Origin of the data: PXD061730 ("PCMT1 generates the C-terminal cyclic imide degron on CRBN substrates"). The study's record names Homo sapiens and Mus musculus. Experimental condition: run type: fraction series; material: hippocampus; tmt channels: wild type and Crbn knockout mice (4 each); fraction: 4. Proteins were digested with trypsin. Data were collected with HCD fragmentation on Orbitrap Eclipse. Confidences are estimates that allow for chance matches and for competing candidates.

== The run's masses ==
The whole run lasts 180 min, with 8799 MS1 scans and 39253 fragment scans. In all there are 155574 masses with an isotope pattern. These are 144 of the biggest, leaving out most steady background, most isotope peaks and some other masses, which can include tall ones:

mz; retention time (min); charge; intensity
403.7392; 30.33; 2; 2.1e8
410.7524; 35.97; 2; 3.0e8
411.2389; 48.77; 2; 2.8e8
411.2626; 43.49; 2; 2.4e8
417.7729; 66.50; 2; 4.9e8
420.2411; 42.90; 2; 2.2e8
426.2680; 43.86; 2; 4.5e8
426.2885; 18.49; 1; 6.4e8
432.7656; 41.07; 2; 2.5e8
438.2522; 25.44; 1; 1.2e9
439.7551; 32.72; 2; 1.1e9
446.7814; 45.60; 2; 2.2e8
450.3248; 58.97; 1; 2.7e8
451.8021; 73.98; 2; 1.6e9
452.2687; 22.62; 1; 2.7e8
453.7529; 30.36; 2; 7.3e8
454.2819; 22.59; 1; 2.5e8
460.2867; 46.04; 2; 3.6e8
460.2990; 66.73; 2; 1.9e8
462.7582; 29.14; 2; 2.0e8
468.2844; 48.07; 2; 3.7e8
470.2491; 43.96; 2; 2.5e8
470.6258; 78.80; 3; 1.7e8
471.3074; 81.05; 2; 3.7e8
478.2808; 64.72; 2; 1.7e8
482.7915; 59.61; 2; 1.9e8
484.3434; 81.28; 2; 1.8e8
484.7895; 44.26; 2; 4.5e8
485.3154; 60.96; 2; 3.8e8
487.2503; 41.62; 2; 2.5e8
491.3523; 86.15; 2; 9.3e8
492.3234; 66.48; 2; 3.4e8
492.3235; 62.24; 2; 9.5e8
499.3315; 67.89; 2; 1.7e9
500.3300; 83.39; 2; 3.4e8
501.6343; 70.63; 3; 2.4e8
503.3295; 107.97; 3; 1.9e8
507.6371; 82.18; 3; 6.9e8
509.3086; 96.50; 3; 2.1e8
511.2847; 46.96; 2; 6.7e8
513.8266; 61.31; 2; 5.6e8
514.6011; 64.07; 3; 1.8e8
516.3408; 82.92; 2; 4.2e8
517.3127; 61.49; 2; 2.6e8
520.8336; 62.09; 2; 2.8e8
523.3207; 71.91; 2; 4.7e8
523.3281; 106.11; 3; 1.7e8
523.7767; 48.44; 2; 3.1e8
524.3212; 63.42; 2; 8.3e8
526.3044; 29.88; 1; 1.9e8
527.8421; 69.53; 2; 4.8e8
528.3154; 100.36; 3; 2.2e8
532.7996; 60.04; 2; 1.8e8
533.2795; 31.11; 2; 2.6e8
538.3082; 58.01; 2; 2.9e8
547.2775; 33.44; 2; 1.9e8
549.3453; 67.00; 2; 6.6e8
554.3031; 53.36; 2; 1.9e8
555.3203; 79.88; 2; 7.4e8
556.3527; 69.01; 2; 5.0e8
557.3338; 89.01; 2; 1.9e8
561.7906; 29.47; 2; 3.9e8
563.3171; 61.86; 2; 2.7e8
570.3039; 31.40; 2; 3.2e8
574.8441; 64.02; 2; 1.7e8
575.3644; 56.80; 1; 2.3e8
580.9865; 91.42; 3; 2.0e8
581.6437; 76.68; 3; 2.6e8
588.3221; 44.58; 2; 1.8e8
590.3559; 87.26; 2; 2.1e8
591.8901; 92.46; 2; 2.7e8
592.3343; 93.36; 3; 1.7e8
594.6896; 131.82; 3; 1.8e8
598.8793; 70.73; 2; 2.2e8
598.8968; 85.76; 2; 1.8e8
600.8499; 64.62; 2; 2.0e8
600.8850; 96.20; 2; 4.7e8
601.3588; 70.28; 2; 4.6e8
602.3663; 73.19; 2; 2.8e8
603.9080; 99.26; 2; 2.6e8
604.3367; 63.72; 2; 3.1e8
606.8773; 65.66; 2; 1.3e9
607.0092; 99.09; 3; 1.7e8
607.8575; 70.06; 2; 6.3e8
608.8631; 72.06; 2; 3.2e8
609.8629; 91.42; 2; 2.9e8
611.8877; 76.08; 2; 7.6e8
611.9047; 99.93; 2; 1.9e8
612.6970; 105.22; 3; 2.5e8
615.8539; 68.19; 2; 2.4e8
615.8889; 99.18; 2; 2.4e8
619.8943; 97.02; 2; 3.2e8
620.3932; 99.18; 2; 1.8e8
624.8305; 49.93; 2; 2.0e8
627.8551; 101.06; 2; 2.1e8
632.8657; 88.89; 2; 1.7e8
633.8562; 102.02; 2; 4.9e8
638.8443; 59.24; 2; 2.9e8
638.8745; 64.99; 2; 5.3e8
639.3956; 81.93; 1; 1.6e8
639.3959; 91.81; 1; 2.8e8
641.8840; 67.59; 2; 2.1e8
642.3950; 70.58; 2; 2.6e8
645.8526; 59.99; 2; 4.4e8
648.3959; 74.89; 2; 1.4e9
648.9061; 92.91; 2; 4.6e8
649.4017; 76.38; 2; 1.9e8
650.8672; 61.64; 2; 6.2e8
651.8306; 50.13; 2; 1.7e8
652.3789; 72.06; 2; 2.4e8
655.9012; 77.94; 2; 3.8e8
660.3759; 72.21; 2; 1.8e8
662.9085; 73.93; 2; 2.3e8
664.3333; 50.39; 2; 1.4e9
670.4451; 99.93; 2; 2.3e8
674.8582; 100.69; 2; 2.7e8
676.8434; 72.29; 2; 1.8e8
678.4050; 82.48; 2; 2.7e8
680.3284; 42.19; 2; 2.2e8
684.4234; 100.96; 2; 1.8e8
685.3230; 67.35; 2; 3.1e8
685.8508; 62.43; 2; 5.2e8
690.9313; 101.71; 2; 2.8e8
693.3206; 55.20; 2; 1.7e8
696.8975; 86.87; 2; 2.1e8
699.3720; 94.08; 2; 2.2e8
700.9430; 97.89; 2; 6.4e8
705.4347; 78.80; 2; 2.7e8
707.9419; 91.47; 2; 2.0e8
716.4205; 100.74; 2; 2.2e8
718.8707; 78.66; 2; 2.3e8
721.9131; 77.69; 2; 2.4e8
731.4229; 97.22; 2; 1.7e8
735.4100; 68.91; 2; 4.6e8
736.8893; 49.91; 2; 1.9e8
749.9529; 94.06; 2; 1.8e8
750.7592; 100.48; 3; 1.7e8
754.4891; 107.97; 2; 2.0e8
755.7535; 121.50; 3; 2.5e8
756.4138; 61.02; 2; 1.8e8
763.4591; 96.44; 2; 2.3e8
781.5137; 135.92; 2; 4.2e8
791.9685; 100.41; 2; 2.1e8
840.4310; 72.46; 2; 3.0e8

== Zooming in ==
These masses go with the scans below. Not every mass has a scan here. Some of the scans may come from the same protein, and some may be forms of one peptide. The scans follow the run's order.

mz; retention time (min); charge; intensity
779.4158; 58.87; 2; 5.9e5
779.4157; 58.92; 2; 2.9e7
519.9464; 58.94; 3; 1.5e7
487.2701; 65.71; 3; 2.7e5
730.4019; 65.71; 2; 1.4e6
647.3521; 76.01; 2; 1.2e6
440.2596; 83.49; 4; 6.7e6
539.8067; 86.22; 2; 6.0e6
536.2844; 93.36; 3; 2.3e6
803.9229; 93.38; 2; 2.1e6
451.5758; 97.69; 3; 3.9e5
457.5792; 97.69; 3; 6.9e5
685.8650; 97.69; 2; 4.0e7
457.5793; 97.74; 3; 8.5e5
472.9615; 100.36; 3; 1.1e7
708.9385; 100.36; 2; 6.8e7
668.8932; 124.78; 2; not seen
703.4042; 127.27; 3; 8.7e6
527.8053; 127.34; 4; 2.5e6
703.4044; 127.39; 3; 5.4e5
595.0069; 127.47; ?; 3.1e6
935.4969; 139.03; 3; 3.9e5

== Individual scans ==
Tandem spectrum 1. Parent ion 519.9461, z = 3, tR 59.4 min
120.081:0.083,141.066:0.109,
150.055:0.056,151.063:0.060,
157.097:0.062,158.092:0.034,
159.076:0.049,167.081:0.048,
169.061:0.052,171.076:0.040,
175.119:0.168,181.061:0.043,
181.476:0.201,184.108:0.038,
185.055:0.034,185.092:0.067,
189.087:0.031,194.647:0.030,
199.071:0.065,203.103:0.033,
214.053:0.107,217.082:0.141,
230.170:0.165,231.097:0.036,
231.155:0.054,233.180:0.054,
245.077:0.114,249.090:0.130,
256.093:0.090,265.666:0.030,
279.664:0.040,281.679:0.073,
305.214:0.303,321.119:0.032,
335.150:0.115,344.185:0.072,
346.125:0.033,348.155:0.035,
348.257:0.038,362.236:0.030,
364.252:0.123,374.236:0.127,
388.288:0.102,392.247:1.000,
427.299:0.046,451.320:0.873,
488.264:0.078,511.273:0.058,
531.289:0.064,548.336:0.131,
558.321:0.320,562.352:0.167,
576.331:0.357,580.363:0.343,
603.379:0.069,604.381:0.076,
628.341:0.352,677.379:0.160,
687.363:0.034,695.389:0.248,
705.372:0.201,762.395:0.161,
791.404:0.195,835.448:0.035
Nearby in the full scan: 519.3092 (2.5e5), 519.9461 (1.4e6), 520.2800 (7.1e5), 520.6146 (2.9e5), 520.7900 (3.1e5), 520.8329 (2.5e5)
Peak identities: 451.320 (y1) | 580.363 (y2) | 695.389 (y3) | 392.247 (b1) | 576.331 (b3) | 705.372 (b4) | 762.395 (b5) | 562.352 (y2-H2O) | 281.679 (y2-H2O(2+)) | 677.379 (y3-H2O) | 835.448 (y5-H2O) | 558.321 (b3-H2O) | 687.363 (b4-H2O) | 364.252 (a1) | 548.336 (a3) | 141.066 (int. GT-H2O) | 157.097 (int. PS-CO) | 159.076 (int. GT) | 167.081 (int. PS-H2O) | 185.092 (int. PS) | 189.087 (int. SE-CO) | 199.071 (int. SE-H2O) | 217.082 (int. SE) | 245.077 (int. DE) | 346.125 (int. TDE) | 305.214 (tag ion)
Candidate: [TMTpro]-SPSEGTDEK[TMTpro] (confidence 99%)
From: PH and SEC7 domain-containing protein 3 (Psd3, Q2PFD7)

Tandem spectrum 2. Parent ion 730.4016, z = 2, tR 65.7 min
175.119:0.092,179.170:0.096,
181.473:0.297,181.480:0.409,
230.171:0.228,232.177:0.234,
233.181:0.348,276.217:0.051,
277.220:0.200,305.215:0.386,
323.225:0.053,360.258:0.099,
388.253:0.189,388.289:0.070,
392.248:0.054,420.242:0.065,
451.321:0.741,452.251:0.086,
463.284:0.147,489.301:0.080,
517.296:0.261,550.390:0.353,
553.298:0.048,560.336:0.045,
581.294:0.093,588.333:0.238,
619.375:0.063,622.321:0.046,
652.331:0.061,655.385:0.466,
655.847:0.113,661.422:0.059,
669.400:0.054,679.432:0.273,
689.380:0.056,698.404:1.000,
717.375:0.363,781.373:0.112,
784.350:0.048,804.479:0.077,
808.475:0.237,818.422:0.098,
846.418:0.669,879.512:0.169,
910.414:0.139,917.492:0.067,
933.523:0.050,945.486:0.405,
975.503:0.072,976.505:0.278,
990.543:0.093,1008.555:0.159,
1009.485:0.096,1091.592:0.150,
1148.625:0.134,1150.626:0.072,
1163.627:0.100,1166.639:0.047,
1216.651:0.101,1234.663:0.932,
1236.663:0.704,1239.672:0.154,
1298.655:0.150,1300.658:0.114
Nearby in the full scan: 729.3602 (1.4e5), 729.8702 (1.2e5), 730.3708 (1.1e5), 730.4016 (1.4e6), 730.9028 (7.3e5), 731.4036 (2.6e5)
Peak identities: 451.321 (y1) | 550.390 (y2) | 679.432 (y3) | 808.475 (y4) | 879.512 (y5) | 1008.555 (y6) | 452.251 (b1) | 581.294 (b2) | 652.331 (b3) | 781.373 (b4) | 910.414 (b5) | 1009.485 (b6) | 661.422 (y3-H2O) | 990.543 (y6-H2O) | 517.296 (b2-CH4SO) | 588.333 (b3-CH4SO) | 717.375 (b4-CH4SO) | 846.418 (b5-CH4SO) | 945.486 (b6-CH4SO) | 553.298 (a2) | 698.404 (precursor-CH4SO(2+)) | 305.215 (tag ion)
Candidate: [TMTpro]-M[Oxidation]EAEEVK[TMTpro] (confidence 99%)
From: High mobility group nucleosome-binding domain-containing protein 5 (Hmgn5, Q9JL35)

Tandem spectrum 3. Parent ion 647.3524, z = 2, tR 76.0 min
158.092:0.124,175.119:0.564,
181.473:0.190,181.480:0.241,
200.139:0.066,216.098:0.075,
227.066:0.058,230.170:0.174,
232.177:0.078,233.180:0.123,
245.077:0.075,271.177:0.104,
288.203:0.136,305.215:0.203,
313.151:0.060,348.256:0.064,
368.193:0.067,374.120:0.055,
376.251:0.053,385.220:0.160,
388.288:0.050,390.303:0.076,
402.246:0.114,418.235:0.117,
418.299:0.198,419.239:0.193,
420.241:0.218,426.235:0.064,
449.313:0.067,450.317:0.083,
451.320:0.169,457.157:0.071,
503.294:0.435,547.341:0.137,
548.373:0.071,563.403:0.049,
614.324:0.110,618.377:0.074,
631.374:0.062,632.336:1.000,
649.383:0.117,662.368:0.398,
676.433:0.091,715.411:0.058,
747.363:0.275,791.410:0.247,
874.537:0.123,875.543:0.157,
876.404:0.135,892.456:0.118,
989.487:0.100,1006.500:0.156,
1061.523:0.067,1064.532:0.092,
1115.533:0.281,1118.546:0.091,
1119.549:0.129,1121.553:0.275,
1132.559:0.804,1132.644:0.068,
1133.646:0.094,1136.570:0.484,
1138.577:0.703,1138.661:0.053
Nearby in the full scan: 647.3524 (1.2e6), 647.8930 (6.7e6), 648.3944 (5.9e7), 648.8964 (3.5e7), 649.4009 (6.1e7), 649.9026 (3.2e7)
Peak identities: 175.119 (y1) | 288.203 (y2) | 402.246 (y3) | 503.294 (y4) | 632.336 (y5) | 747.363 (y6) | 876.404 (y7) | 418.299 (b1) | 547.341 (b2) | 662.368 (b3) | 791.410 (b4) | 892.456 (b5) | 1006.500 (b6) | 158.092 (y1-NH3) | 271.177 (y2-NH3) | 385.220 (y3-NH3) | 614.324 (y5-H2O) | 390.303 (a1) | 216.098 (int. TN) | 245.077 (int. Q[Deamidated]D) | 374.120 (int. Q[Deamidated]DE) | 305.215 (tag ion)
Candidate: [TMTpro]-LQ[Deamidated]DETNLR (confidence 99%)
From: Glial fibrillary acidic protein (Gfap, P03995)

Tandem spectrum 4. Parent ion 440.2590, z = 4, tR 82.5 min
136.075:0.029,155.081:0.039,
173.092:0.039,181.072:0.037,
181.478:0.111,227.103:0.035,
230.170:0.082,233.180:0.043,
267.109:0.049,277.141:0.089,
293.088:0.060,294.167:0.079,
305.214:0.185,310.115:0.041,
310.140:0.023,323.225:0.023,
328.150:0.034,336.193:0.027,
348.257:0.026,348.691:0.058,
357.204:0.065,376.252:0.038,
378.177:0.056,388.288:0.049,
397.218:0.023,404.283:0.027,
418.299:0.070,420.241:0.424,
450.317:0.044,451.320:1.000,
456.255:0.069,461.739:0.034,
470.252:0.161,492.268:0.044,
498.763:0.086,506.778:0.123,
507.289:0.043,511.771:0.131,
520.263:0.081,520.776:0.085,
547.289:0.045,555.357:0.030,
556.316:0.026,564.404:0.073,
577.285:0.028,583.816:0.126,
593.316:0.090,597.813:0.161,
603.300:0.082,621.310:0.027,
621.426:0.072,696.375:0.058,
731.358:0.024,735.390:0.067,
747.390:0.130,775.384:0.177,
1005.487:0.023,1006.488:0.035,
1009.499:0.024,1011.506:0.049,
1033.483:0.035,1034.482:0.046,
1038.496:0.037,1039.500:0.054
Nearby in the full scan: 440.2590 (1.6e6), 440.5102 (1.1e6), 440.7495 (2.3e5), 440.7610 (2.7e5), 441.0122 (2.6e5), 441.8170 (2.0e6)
Peak identities: 451.320 (y1) | 564.404 (y2) | 621.426 (y3) | 420.241 (b1) | 357.204 (b3(2+)) | 470.252 (b5(2+)) | 520.776 (b6(2+)) | 597.813 (b8(2+)) | 696.375 (b3-NH3) | 348.691 (b3-NH3(2+)) | 397.218 (b4-NH3(2+)) | 461.739 (b5-NH3(2+)) | 511.771 (b6-H2O(2+)) | 155.081 (int. PG) | 227.103 (int. PE) | 294.167 (int. HR) | 310.140 (int. PET-H2O) | 328.150 (int. PET) | 520.263 (int. HRPE) | 305.214 (tag ion)
Candidate: [TMTpro]-DHRPETPGIK[TMTpro] (confidence 99%)
From: PH and SEC7 domain-containing protein 3 (Psd3, Q2PFD7)

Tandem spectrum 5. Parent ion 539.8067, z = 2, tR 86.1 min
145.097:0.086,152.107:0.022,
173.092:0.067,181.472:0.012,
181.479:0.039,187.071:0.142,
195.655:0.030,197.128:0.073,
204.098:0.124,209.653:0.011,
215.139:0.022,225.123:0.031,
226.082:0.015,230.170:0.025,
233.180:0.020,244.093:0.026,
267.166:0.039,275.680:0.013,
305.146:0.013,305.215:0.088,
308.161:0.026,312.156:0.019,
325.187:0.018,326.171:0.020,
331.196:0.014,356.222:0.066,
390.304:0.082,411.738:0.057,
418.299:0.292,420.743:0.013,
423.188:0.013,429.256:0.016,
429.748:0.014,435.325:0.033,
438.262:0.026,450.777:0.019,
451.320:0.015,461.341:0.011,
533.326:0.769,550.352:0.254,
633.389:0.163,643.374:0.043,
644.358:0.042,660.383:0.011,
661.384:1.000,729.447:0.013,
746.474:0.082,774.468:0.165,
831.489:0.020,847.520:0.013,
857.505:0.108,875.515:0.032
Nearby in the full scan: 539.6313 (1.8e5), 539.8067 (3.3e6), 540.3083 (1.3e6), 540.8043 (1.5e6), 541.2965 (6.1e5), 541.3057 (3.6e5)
Peak identities: 204.098 (y2) | 305.146 (y3) | 418.299 (b1) | 533.326 (b2) | 661.384 (b3) | 774.468 (b4) | 875.515 (b5) | 187.071 (y2-NH3) | 643.374 (b3-H2O) | 644.358 (b3-NH3) | 857.505 (b5-H2O) | 390.304 (a1) | 633.389 (a3) | 746.474 (a4) | 847.520 (a5) | 145.097 (int. TA-CO) | 173.092 (int. TA) | 197.128 (int. LT-H2O) | 215.139 (int. LT) | 244.093 (int. DQ) | 305.215 (tag ion)
Candidate: [TMTpro]-LDQLTAN (confidence 95%)
From: Glial fibrillary acidic protein (Gfap, P03995)

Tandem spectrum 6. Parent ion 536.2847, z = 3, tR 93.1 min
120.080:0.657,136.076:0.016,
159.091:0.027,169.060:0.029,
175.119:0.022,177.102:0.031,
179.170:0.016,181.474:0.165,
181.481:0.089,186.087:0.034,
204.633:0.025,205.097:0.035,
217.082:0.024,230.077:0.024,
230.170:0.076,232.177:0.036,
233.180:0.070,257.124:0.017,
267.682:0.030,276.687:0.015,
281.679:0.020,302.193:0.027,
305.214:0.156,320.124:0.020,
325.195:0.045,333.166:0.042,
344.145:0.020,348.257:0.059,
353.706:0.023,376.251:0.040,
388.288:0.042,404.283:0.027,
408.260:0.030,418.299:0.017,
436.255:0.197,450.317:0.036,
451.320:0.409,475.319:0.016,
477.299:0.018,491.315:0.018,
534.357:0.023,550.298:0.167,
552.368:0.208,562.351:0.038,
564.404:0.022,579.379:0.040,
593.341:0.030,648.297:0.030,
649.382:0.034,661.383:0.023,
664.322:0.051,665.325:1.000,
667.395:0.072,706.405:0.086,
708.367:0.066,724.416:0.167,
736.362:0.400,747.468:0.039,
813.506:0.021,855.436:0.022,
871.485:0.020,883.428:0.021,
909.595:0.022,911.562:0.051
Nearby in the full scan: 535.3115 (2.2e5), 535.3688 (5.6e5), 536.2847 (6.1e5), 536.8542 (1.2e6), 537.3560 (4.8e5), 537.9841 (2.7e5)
Peak identities: 451.320 (y1) | 552.368 (y2) | 276.687 (y2(2+)) | 667.395 (y3) | 724.416 (y4) | 871.485 (y5) | 436.255 (b1) | 550.298 (b2) | 665.325 (b3) | 736.362 (b4) | 883.428 (b5) | 534.357 (y2-H2O) | 267.682 (y2-H2O(2+)) | 649.382 (y3-H2O) | 325.195 (y3-H2O(2+)) | 706.405 (y4-H2O) | 353.706 (y4-H2O(2+)) | 648.297 (b3-NH3) | 408.260 (a1) | 708.367 (a4) | 855.436 (a5) | 177.102 (int. FG-CO) | 205.097 (int. FG) | 217.082 (int. DT) | 230.077 (int. ND) | 320.124 (int. FGD) | 120.080 (imm F) | 305.214 (tag ion)
Candidate: [TMTpro]-MNDAFGDTK[TMTpro] (confidence 99%)
From: Transcription intermediary factor 1-beta (Trim28, Q62318)

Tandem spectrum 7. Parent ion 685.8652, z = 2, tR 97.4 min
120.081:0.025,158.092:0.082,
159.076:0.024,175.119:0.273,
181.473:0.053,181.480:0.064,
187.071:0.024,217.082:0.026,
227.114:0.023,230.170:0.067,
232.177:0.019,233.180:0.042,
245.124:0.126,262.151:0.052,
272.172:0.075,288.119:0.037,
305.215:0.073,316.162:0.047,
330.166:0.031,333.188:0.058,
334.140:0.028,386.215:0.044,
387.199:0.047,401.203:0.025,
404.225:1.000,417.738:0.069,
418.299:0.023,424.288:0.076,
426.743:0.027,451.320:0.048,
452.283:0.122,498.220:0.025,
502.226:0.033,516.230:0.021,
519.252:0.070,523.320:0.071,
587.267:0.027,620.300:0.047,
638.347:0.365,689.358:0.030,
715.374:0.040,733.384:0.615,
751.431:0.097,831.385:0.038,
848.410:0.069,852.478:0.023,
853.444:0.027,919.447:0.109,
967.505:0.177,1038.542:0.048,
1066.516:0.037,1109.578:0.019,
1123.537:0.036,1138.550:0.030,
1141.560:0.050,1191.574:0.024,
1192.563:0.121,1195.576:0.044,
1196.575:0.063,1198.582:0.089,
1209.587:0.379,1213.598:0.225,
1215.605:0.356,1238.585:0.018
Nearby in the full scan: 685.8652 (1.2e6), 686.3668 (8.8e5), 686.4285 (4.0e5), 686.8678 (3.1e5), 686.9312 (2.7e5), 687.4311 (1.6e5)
Peak identities: 175.119 (y1) | 262.151 (y2) | 333.188 (y3) | 404.225 (y4) | 519.252 (y5) | 620.300 (y6) | 733.384 (y7) | 848.410 (y8) | 919.447 (y9) | 452.283 (b1) | 523.320 (b2) | 638.347 (b3) | 751.431 (b4) | 852.478 (b5) | 967.505 (b6) | 1038.542 (b7) | 1109.578 (b8) | 158.092 (y1-NH3) | 245.124 (y2-NH3) | 316.162 (y3-NH3) | 386.215 (y4-H2O) | 387.199 (y4-NH3) | 502.226 (y5-NH3) | 715.374 (y7-H2O) | 831.385 (y8-NH3) | 424.288 (a1) | 159.076 (int. AS) | 187.071 (int. AD) | 217.082 (int. TD) | 288.119 (int. TDA) | 330.166 (int. DLT) | 401.203 (int. ADLT) | 120.081 (imm F) | 305.215 (tag ion)
Candidate: [TMTpro]-FADLTDAASR (confidence 99%)
From: Glial fibrillary acidic protein (Gfap, P03995)

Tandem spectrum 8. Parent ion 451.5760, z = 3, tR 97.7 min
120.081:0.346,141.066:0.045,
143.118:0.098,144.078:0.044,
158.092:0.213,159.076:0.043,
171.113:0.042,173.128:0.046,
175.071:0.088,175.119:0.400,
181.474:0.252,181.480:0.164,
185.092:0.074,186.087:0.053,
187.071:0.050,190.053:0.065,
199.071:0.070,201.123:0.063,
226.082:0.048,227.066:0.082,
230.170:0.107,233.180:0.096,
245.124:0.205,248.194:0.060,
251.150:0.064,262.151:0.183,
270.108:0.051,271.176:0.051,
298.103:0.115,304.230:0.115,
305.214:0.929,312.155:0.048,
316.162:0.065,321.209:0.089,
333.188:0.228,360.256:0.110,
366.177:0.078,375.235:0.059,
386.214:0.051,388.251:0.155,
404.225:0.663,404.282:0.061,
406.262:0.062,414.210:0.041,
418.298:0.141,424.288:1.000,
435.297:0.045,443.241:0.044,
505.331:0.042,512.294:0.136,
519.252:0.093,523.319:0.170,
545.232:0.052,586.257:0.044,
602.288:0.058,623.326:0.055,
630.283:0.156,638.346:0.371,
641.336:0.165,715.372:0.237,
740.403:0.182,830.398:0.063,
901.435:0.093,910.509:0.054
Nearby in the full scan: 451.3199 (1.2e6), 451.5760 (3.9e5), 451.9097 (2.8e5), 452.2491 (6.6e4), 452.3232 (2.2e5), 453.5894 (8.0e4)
Peak identities: nothing assigned
Candidate: no peptide assigned

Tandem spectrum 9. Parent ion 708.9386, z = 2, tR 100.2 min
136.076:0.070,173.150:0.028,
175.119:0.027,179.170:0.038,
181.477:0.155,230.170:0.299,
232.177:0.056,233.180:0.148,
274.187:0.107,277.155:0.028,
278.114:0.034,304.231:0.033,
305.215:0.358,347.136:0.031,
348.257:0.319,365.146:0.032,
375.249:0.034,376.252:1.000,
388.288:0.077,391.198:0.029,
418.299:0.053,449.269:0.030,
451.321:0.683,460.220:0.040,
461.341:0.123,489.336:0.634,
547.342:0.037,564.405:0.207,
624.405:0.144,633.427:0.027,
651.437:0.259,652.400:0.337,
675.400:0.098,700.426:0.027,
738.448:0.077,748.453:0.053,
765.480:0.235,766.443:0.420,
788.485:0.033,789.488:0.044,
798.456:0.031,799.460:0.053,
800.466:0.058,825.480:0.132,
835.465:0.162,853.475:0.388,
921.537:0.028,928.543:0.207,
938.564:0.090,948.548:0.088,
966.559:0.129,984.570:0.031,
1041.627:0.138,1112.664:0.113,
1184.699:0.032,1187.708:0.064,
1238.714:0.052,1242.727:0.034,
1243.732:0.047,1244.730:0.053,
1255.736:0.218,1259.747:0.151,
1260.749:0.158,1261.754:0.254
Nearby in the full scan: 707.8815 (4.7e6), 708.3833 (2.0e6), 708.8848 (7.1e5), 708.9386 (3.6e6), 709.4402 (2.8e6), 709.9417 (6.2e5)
Peak identities: 451.321 (y1) | 564.405 (y2) | 651.437 (y3) | 765.480 (y4) | 928.543 (y5) | 1041.627 (y6) | 376.252 (b1) | 489.336 (b2) | 652.400 (b3) | 766.443 (b4) | 853.475 (b5) | 966.559 (b6) | 633.427 (y3-H2O) | 748.453 (y4-NH3) | 835.465 (b5-H2O) | 948.548 (b6-H2O) | 348.257 (a1) | 461.341 (a2) | 624.405 (a3) | 738.448 (a4) | 825.480 (a5) | 938.564 (a6) | 700.426 (precursor-NH3(2+)) | 277.155 (int. LY) | 278.114 (int. YN) | 347.136 (int. YNS-H2O) | 365.146 (int. YNS) | 391.198 (int. LYN) | 136.076 (imm Y) | 305.215 (tag ion)
Candidate: [TMTpro]-ALYNSIK[TMTpro] (confidence 99%)
From: PH and SEC7 domain-containing protein 3 (Psd3, Q2PFD7)

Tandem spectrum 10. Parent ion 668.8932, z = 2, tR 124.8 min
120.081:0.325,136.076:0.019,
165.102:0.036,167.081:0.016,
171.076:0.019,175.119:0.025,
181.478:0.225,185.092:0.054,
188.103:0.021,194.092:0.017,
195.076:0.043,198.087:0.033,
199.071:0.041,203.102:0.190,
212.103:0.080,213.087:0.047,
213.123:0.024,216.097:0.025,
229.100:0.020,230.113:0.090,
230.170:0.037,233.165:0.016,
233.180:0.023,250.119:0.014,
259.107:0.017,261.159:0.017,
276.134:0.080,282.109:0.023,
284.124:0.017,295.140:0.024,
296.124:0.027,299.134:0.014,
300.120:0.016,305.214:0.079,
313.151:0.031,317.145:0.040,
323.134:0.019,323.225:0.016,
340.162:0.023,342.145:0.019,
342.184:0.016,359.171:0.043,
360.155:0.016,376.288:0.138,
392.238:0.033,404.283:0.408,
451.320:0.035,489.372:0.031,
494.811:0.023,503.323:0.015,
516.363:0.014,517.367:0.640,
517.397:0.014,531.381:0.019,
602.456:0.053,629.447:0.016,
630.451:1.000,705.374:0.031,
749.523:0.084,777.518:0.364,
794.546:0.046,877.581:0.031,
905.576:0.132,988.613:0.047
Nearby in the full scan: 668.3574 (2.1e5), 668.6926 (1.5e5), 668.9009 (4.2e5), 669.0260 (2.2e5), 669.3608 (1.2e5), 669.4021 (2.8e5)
Peak identities: 203.102 (y2) | 404.283 (b1) | 517.367 (b2) | 630.451 (b3) | 777.518 (b4) | 905.576 (b5) | 185.092 (y2-H2O) | 313.151 (y3-H2O) | 988.613 (b6-H2O) | 376.288 (a1) | 489.372 (a2) | 602.456 (a3) | 749.523 (a4) | 877.581 (a5) | 188.103 (int. QS-CO) | 198.087 (int. QS-H2O) | 212.103 (int. QT-H2O) | 216.097 (int. QS) | 230.113 (int. QT) | 233.165 (int. LF-CO) | 261.159 (int. LF) | 276.134 (int. FQ) | 299.134 (int. TQS-H2O) | 317.145 (int. TQS) | 120.081 (imm F) | 305.214 (tag ion)
Candidate: [TMTpro]-VLLFQTQSP (confidence 98%)
From: PH and SEC7 domain-containing protein 3 (Psd3, Q2PFD7)

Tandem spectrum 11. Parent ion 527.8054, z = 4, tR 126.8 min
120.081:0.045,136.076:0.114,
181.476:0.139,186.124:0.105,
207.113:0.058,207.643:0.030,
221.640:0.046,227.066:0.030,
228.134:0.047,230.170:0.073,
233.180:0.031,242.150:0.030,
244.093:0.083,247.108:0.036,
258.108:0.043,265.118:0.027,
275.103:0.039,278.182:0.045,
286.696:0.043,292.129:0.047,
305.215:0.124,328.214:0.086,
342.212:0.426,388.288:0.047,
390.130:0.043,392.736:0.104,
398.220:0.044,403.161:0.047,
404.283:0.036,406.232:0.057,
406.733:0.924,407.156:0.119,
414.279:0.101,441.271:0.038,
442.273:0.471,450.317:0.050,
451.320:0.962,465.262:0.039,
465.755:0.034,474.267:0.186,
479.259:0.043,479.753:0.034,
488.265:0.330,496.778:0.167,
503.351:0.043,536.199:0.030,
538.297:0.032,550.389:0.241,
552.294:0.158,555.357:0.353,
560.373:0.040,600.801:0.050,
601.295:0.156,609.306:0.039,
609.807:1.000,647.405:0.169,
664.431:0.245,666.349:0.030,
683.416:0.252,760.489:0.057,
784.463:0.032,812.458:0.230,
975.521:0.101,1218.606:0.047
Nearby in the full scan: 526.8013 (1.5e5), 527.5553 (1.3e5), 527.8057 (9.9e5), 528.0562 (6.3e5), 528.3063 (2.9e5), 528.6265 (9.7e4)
Peak identities: 451.320 (y1) | 550.389 (y2) | 664.431 (y3) | 442.273 (b1) | 221.640 (b1(2+)) | 555.357 (b2) | 278.182 (b2(2+)) | 683.416 (b3) | 342.212 (b3(2+)) | 812.458 (b4) | 406.733 (b4(2+)) | 975.521 (b5) | 488.265 (b5(2+)) | 552.294 (b6(2+)) | 1218.606 (b7) | 609.807 (b7(2+)) | 666.349 (b8(2+)) | 647.405 (y3-NH3) | 760.489 (y4-NH3) | 398.220 (b4-NH3(2+)) | 479.259 (b5-H2O(2+)) | 479.753 (b5-NH3(2+)) | 600.801 (b7-H2O(2+)) | 601.295 (b7-NH3(2+)) | 414.279 (a1) | 784.463 (a4) | 228.134 (int. LN) | 242.150 (int. LQ) | 244.093 (int. QD) | 258.108 (int. QE) | 292.129 (int. YQ) | 407.156 (int. YQD) | 536.199 (int. EYQD) | 136.076 (imm Y) | 305.215 (tag ion)
Candidate: [TMTpro]-HLQEYQDLLNVK[TMTpro] (confidence 99%)
From: Glial fibrillary acidic protein (Gfap, P03995)

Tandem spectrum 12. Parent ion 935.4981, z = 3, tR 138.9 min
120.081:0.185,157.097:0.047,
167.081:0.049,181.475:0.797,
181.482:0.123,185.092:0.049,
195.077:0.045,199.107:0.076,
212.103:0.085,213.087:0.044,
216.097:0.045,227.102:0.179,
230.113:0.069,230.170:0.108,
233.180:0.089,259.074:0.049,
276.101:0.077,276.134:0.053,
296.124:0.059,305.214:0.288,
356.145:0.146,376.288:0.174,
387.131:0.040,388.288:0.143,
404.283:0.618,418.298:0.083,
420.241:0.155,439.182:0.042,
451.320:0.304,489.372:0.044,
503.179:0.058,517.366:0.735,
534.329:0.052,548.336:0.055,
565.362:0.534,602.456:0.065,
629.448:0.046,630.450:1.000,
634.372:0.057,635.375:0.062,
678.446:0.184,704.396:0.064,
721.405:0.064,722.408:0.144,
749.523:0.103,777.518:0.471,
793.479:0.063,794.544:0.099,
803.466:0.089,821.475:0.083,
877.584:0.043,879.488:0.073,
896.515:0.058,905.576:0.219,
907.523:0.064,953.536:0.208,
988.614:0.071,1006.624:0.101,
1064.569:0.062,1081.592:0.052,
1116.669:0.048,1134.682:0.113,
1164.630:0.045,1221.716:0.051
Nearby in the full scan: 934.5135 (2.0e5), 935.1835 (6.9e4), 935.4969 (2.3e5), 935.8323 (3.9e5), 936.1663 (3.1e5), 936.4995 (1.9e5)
Compared with scan 10, the neutral mass is about 1467.70 Da heavier. Shared peaks include scan 10's b1, b2, b3, b4 and b5.
Peak identities: 451.320 (y1) | 565.362 (y2) | 678.446 (y3) | 896.515 (y4) | 953.536 (y5) | 1081.592 (y6) | 404.283 (b1) | 517.366 (b2) | 630.450 (b3) | 777.518 (b4) | 905.576 (b5) | 1006.624 (b6) | 1134.682 (b7) | 1221.716 (b8) | 548.336 (y2-NH3) | 879.488 (y4-NH3) | 1064.569 (y6-NH3) | 1164.630 (y7-CH4SO) | 988.614 (b6-H2O) | 1116.669 (b7-H2O) | 376.288 (a1) | 489.372 (a2) | 602.456 (a3) | 749.523 (a4) | 877.584 (a5) | 157.097 (int. SP-CO) | 167.081 (int. SP-H2O) | 185.092 (int. SP) | 199.107 (int. PE-CO) | 212.103 (int. QT-H2O) | 216.097 (int. QS) | 227.102 (int. PE) | 230.113 (int. QT) | 276.101 (int. M[Oxidation]Q) | 276.134 (int. FQ) | 356.145 (int. PEE) | 503.179 (int. PEEM[Oxidation]) | 120.081 (imm F) | 305.214 (tag ion)
Candidate: [TMTpro]-VLLFQTQSPEEM[Oxidation]QGW[Dioxidation]INK[TMTpro] (confidence 80%); or [TMTpro]-VLLFQTQSP[Oxidation]EEMQGW[Dioxidation]INK[TMTpro] (confidence 5%)
The doubt is over which residue is modified.
From: PH and SEC7 domain-containing protein 3 (Psd3, Q2PFD7)

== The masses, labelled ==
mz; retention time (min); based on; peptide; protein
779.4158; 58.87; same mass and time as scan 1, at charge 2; [TMTpro]-SPSEGTDEK[TMTpro]; Psd3
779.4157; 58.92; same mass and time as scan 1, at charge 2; [TMTpro]-SPSEGTDEK[TMTpro]; Psd3
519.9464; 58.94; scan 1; [TMTpro]-SPSEGTDEK[TMTpro]; Psd3
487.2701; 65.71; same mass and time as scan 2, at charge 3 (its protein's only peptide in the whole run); [TMTpro]-M[Oxidation]EAEEVK[TMTpro]; Hmgn5 (rests on one peptide)
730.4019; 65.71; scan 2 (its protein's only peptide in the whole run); [TMTpro]-M[Oxidation]EAEEVK[TMTpro]; Hmgn5 (rests on one peptide)
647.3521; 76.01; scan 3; [TMTpro]-LQ[Deamidated]DETNLR; Gfap
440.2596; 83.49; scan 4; [TMTpro]-DHRPETPGIK[TMTpro]; Psd3
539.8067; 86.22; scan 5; [TMTpro]-LDQLTAN; Gfap
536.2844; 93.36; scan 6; [TMTpro]-MNDAFGDTK[TMTpro]; Trim28
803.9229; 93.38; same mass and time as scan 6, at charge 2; [TMTpro]-MNDAFGDTK[TMTpro]; Trim28
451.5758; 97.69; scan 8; unknown; -
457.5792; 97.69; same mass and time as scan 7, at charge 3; [TMTpro]-FADLTDAASR; Gfap
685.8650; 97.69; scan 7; [TMTpro]-FADLTDAASR; Gfap
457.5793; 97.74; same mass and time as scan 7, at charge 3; [TMTpro]-FADLTDAASR; Gfap
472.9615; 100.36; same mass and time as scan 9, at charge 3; [TMTpro]-ALYNSIK[TMTpro]; Psd3
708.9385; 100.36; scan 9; [TMTpro]-ALYNSIK[TMTpro]; Psd3
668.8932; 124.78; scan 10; [TMTpro]-VLLFQTQSP; Psd3
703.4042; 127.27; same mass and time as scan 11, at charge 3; [TMTpro]-HLQEYQDLLNVK[TMTpro]; Gfap
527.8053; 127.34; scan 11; [TMTpro]-HLQEYQDLLNVK[TMTpro]; Gfap
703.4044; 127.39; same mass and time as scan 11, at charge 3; [TMTpro]-HLQEYQDLLNVK[TMTpro]; Gfap
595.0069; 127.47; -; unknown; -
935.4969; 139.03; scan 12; [TMTpro]-VLLFQTQSPEEM[Oxidation]QGW[Dioxidation]INK[TMTpro] (site uncertain); Psd3

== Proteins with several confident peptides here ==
- Scans 1, 4, 9, 10 and 12: 5 peptides of PH and SEC7 domain-containing protein 3 (Psd3, Q2PFD7). These scans cover residues 715-721, 737-745, 864-881 and 1024-1033 of its 1037 residues.
- Scans 3, 5, 7 and 11: 4 peptides of Glial fibrillary acidic protein (Gfap, P03995). These scans cover residues 124-130, 152-159, 258-267 and 342-353 of its 430 residues.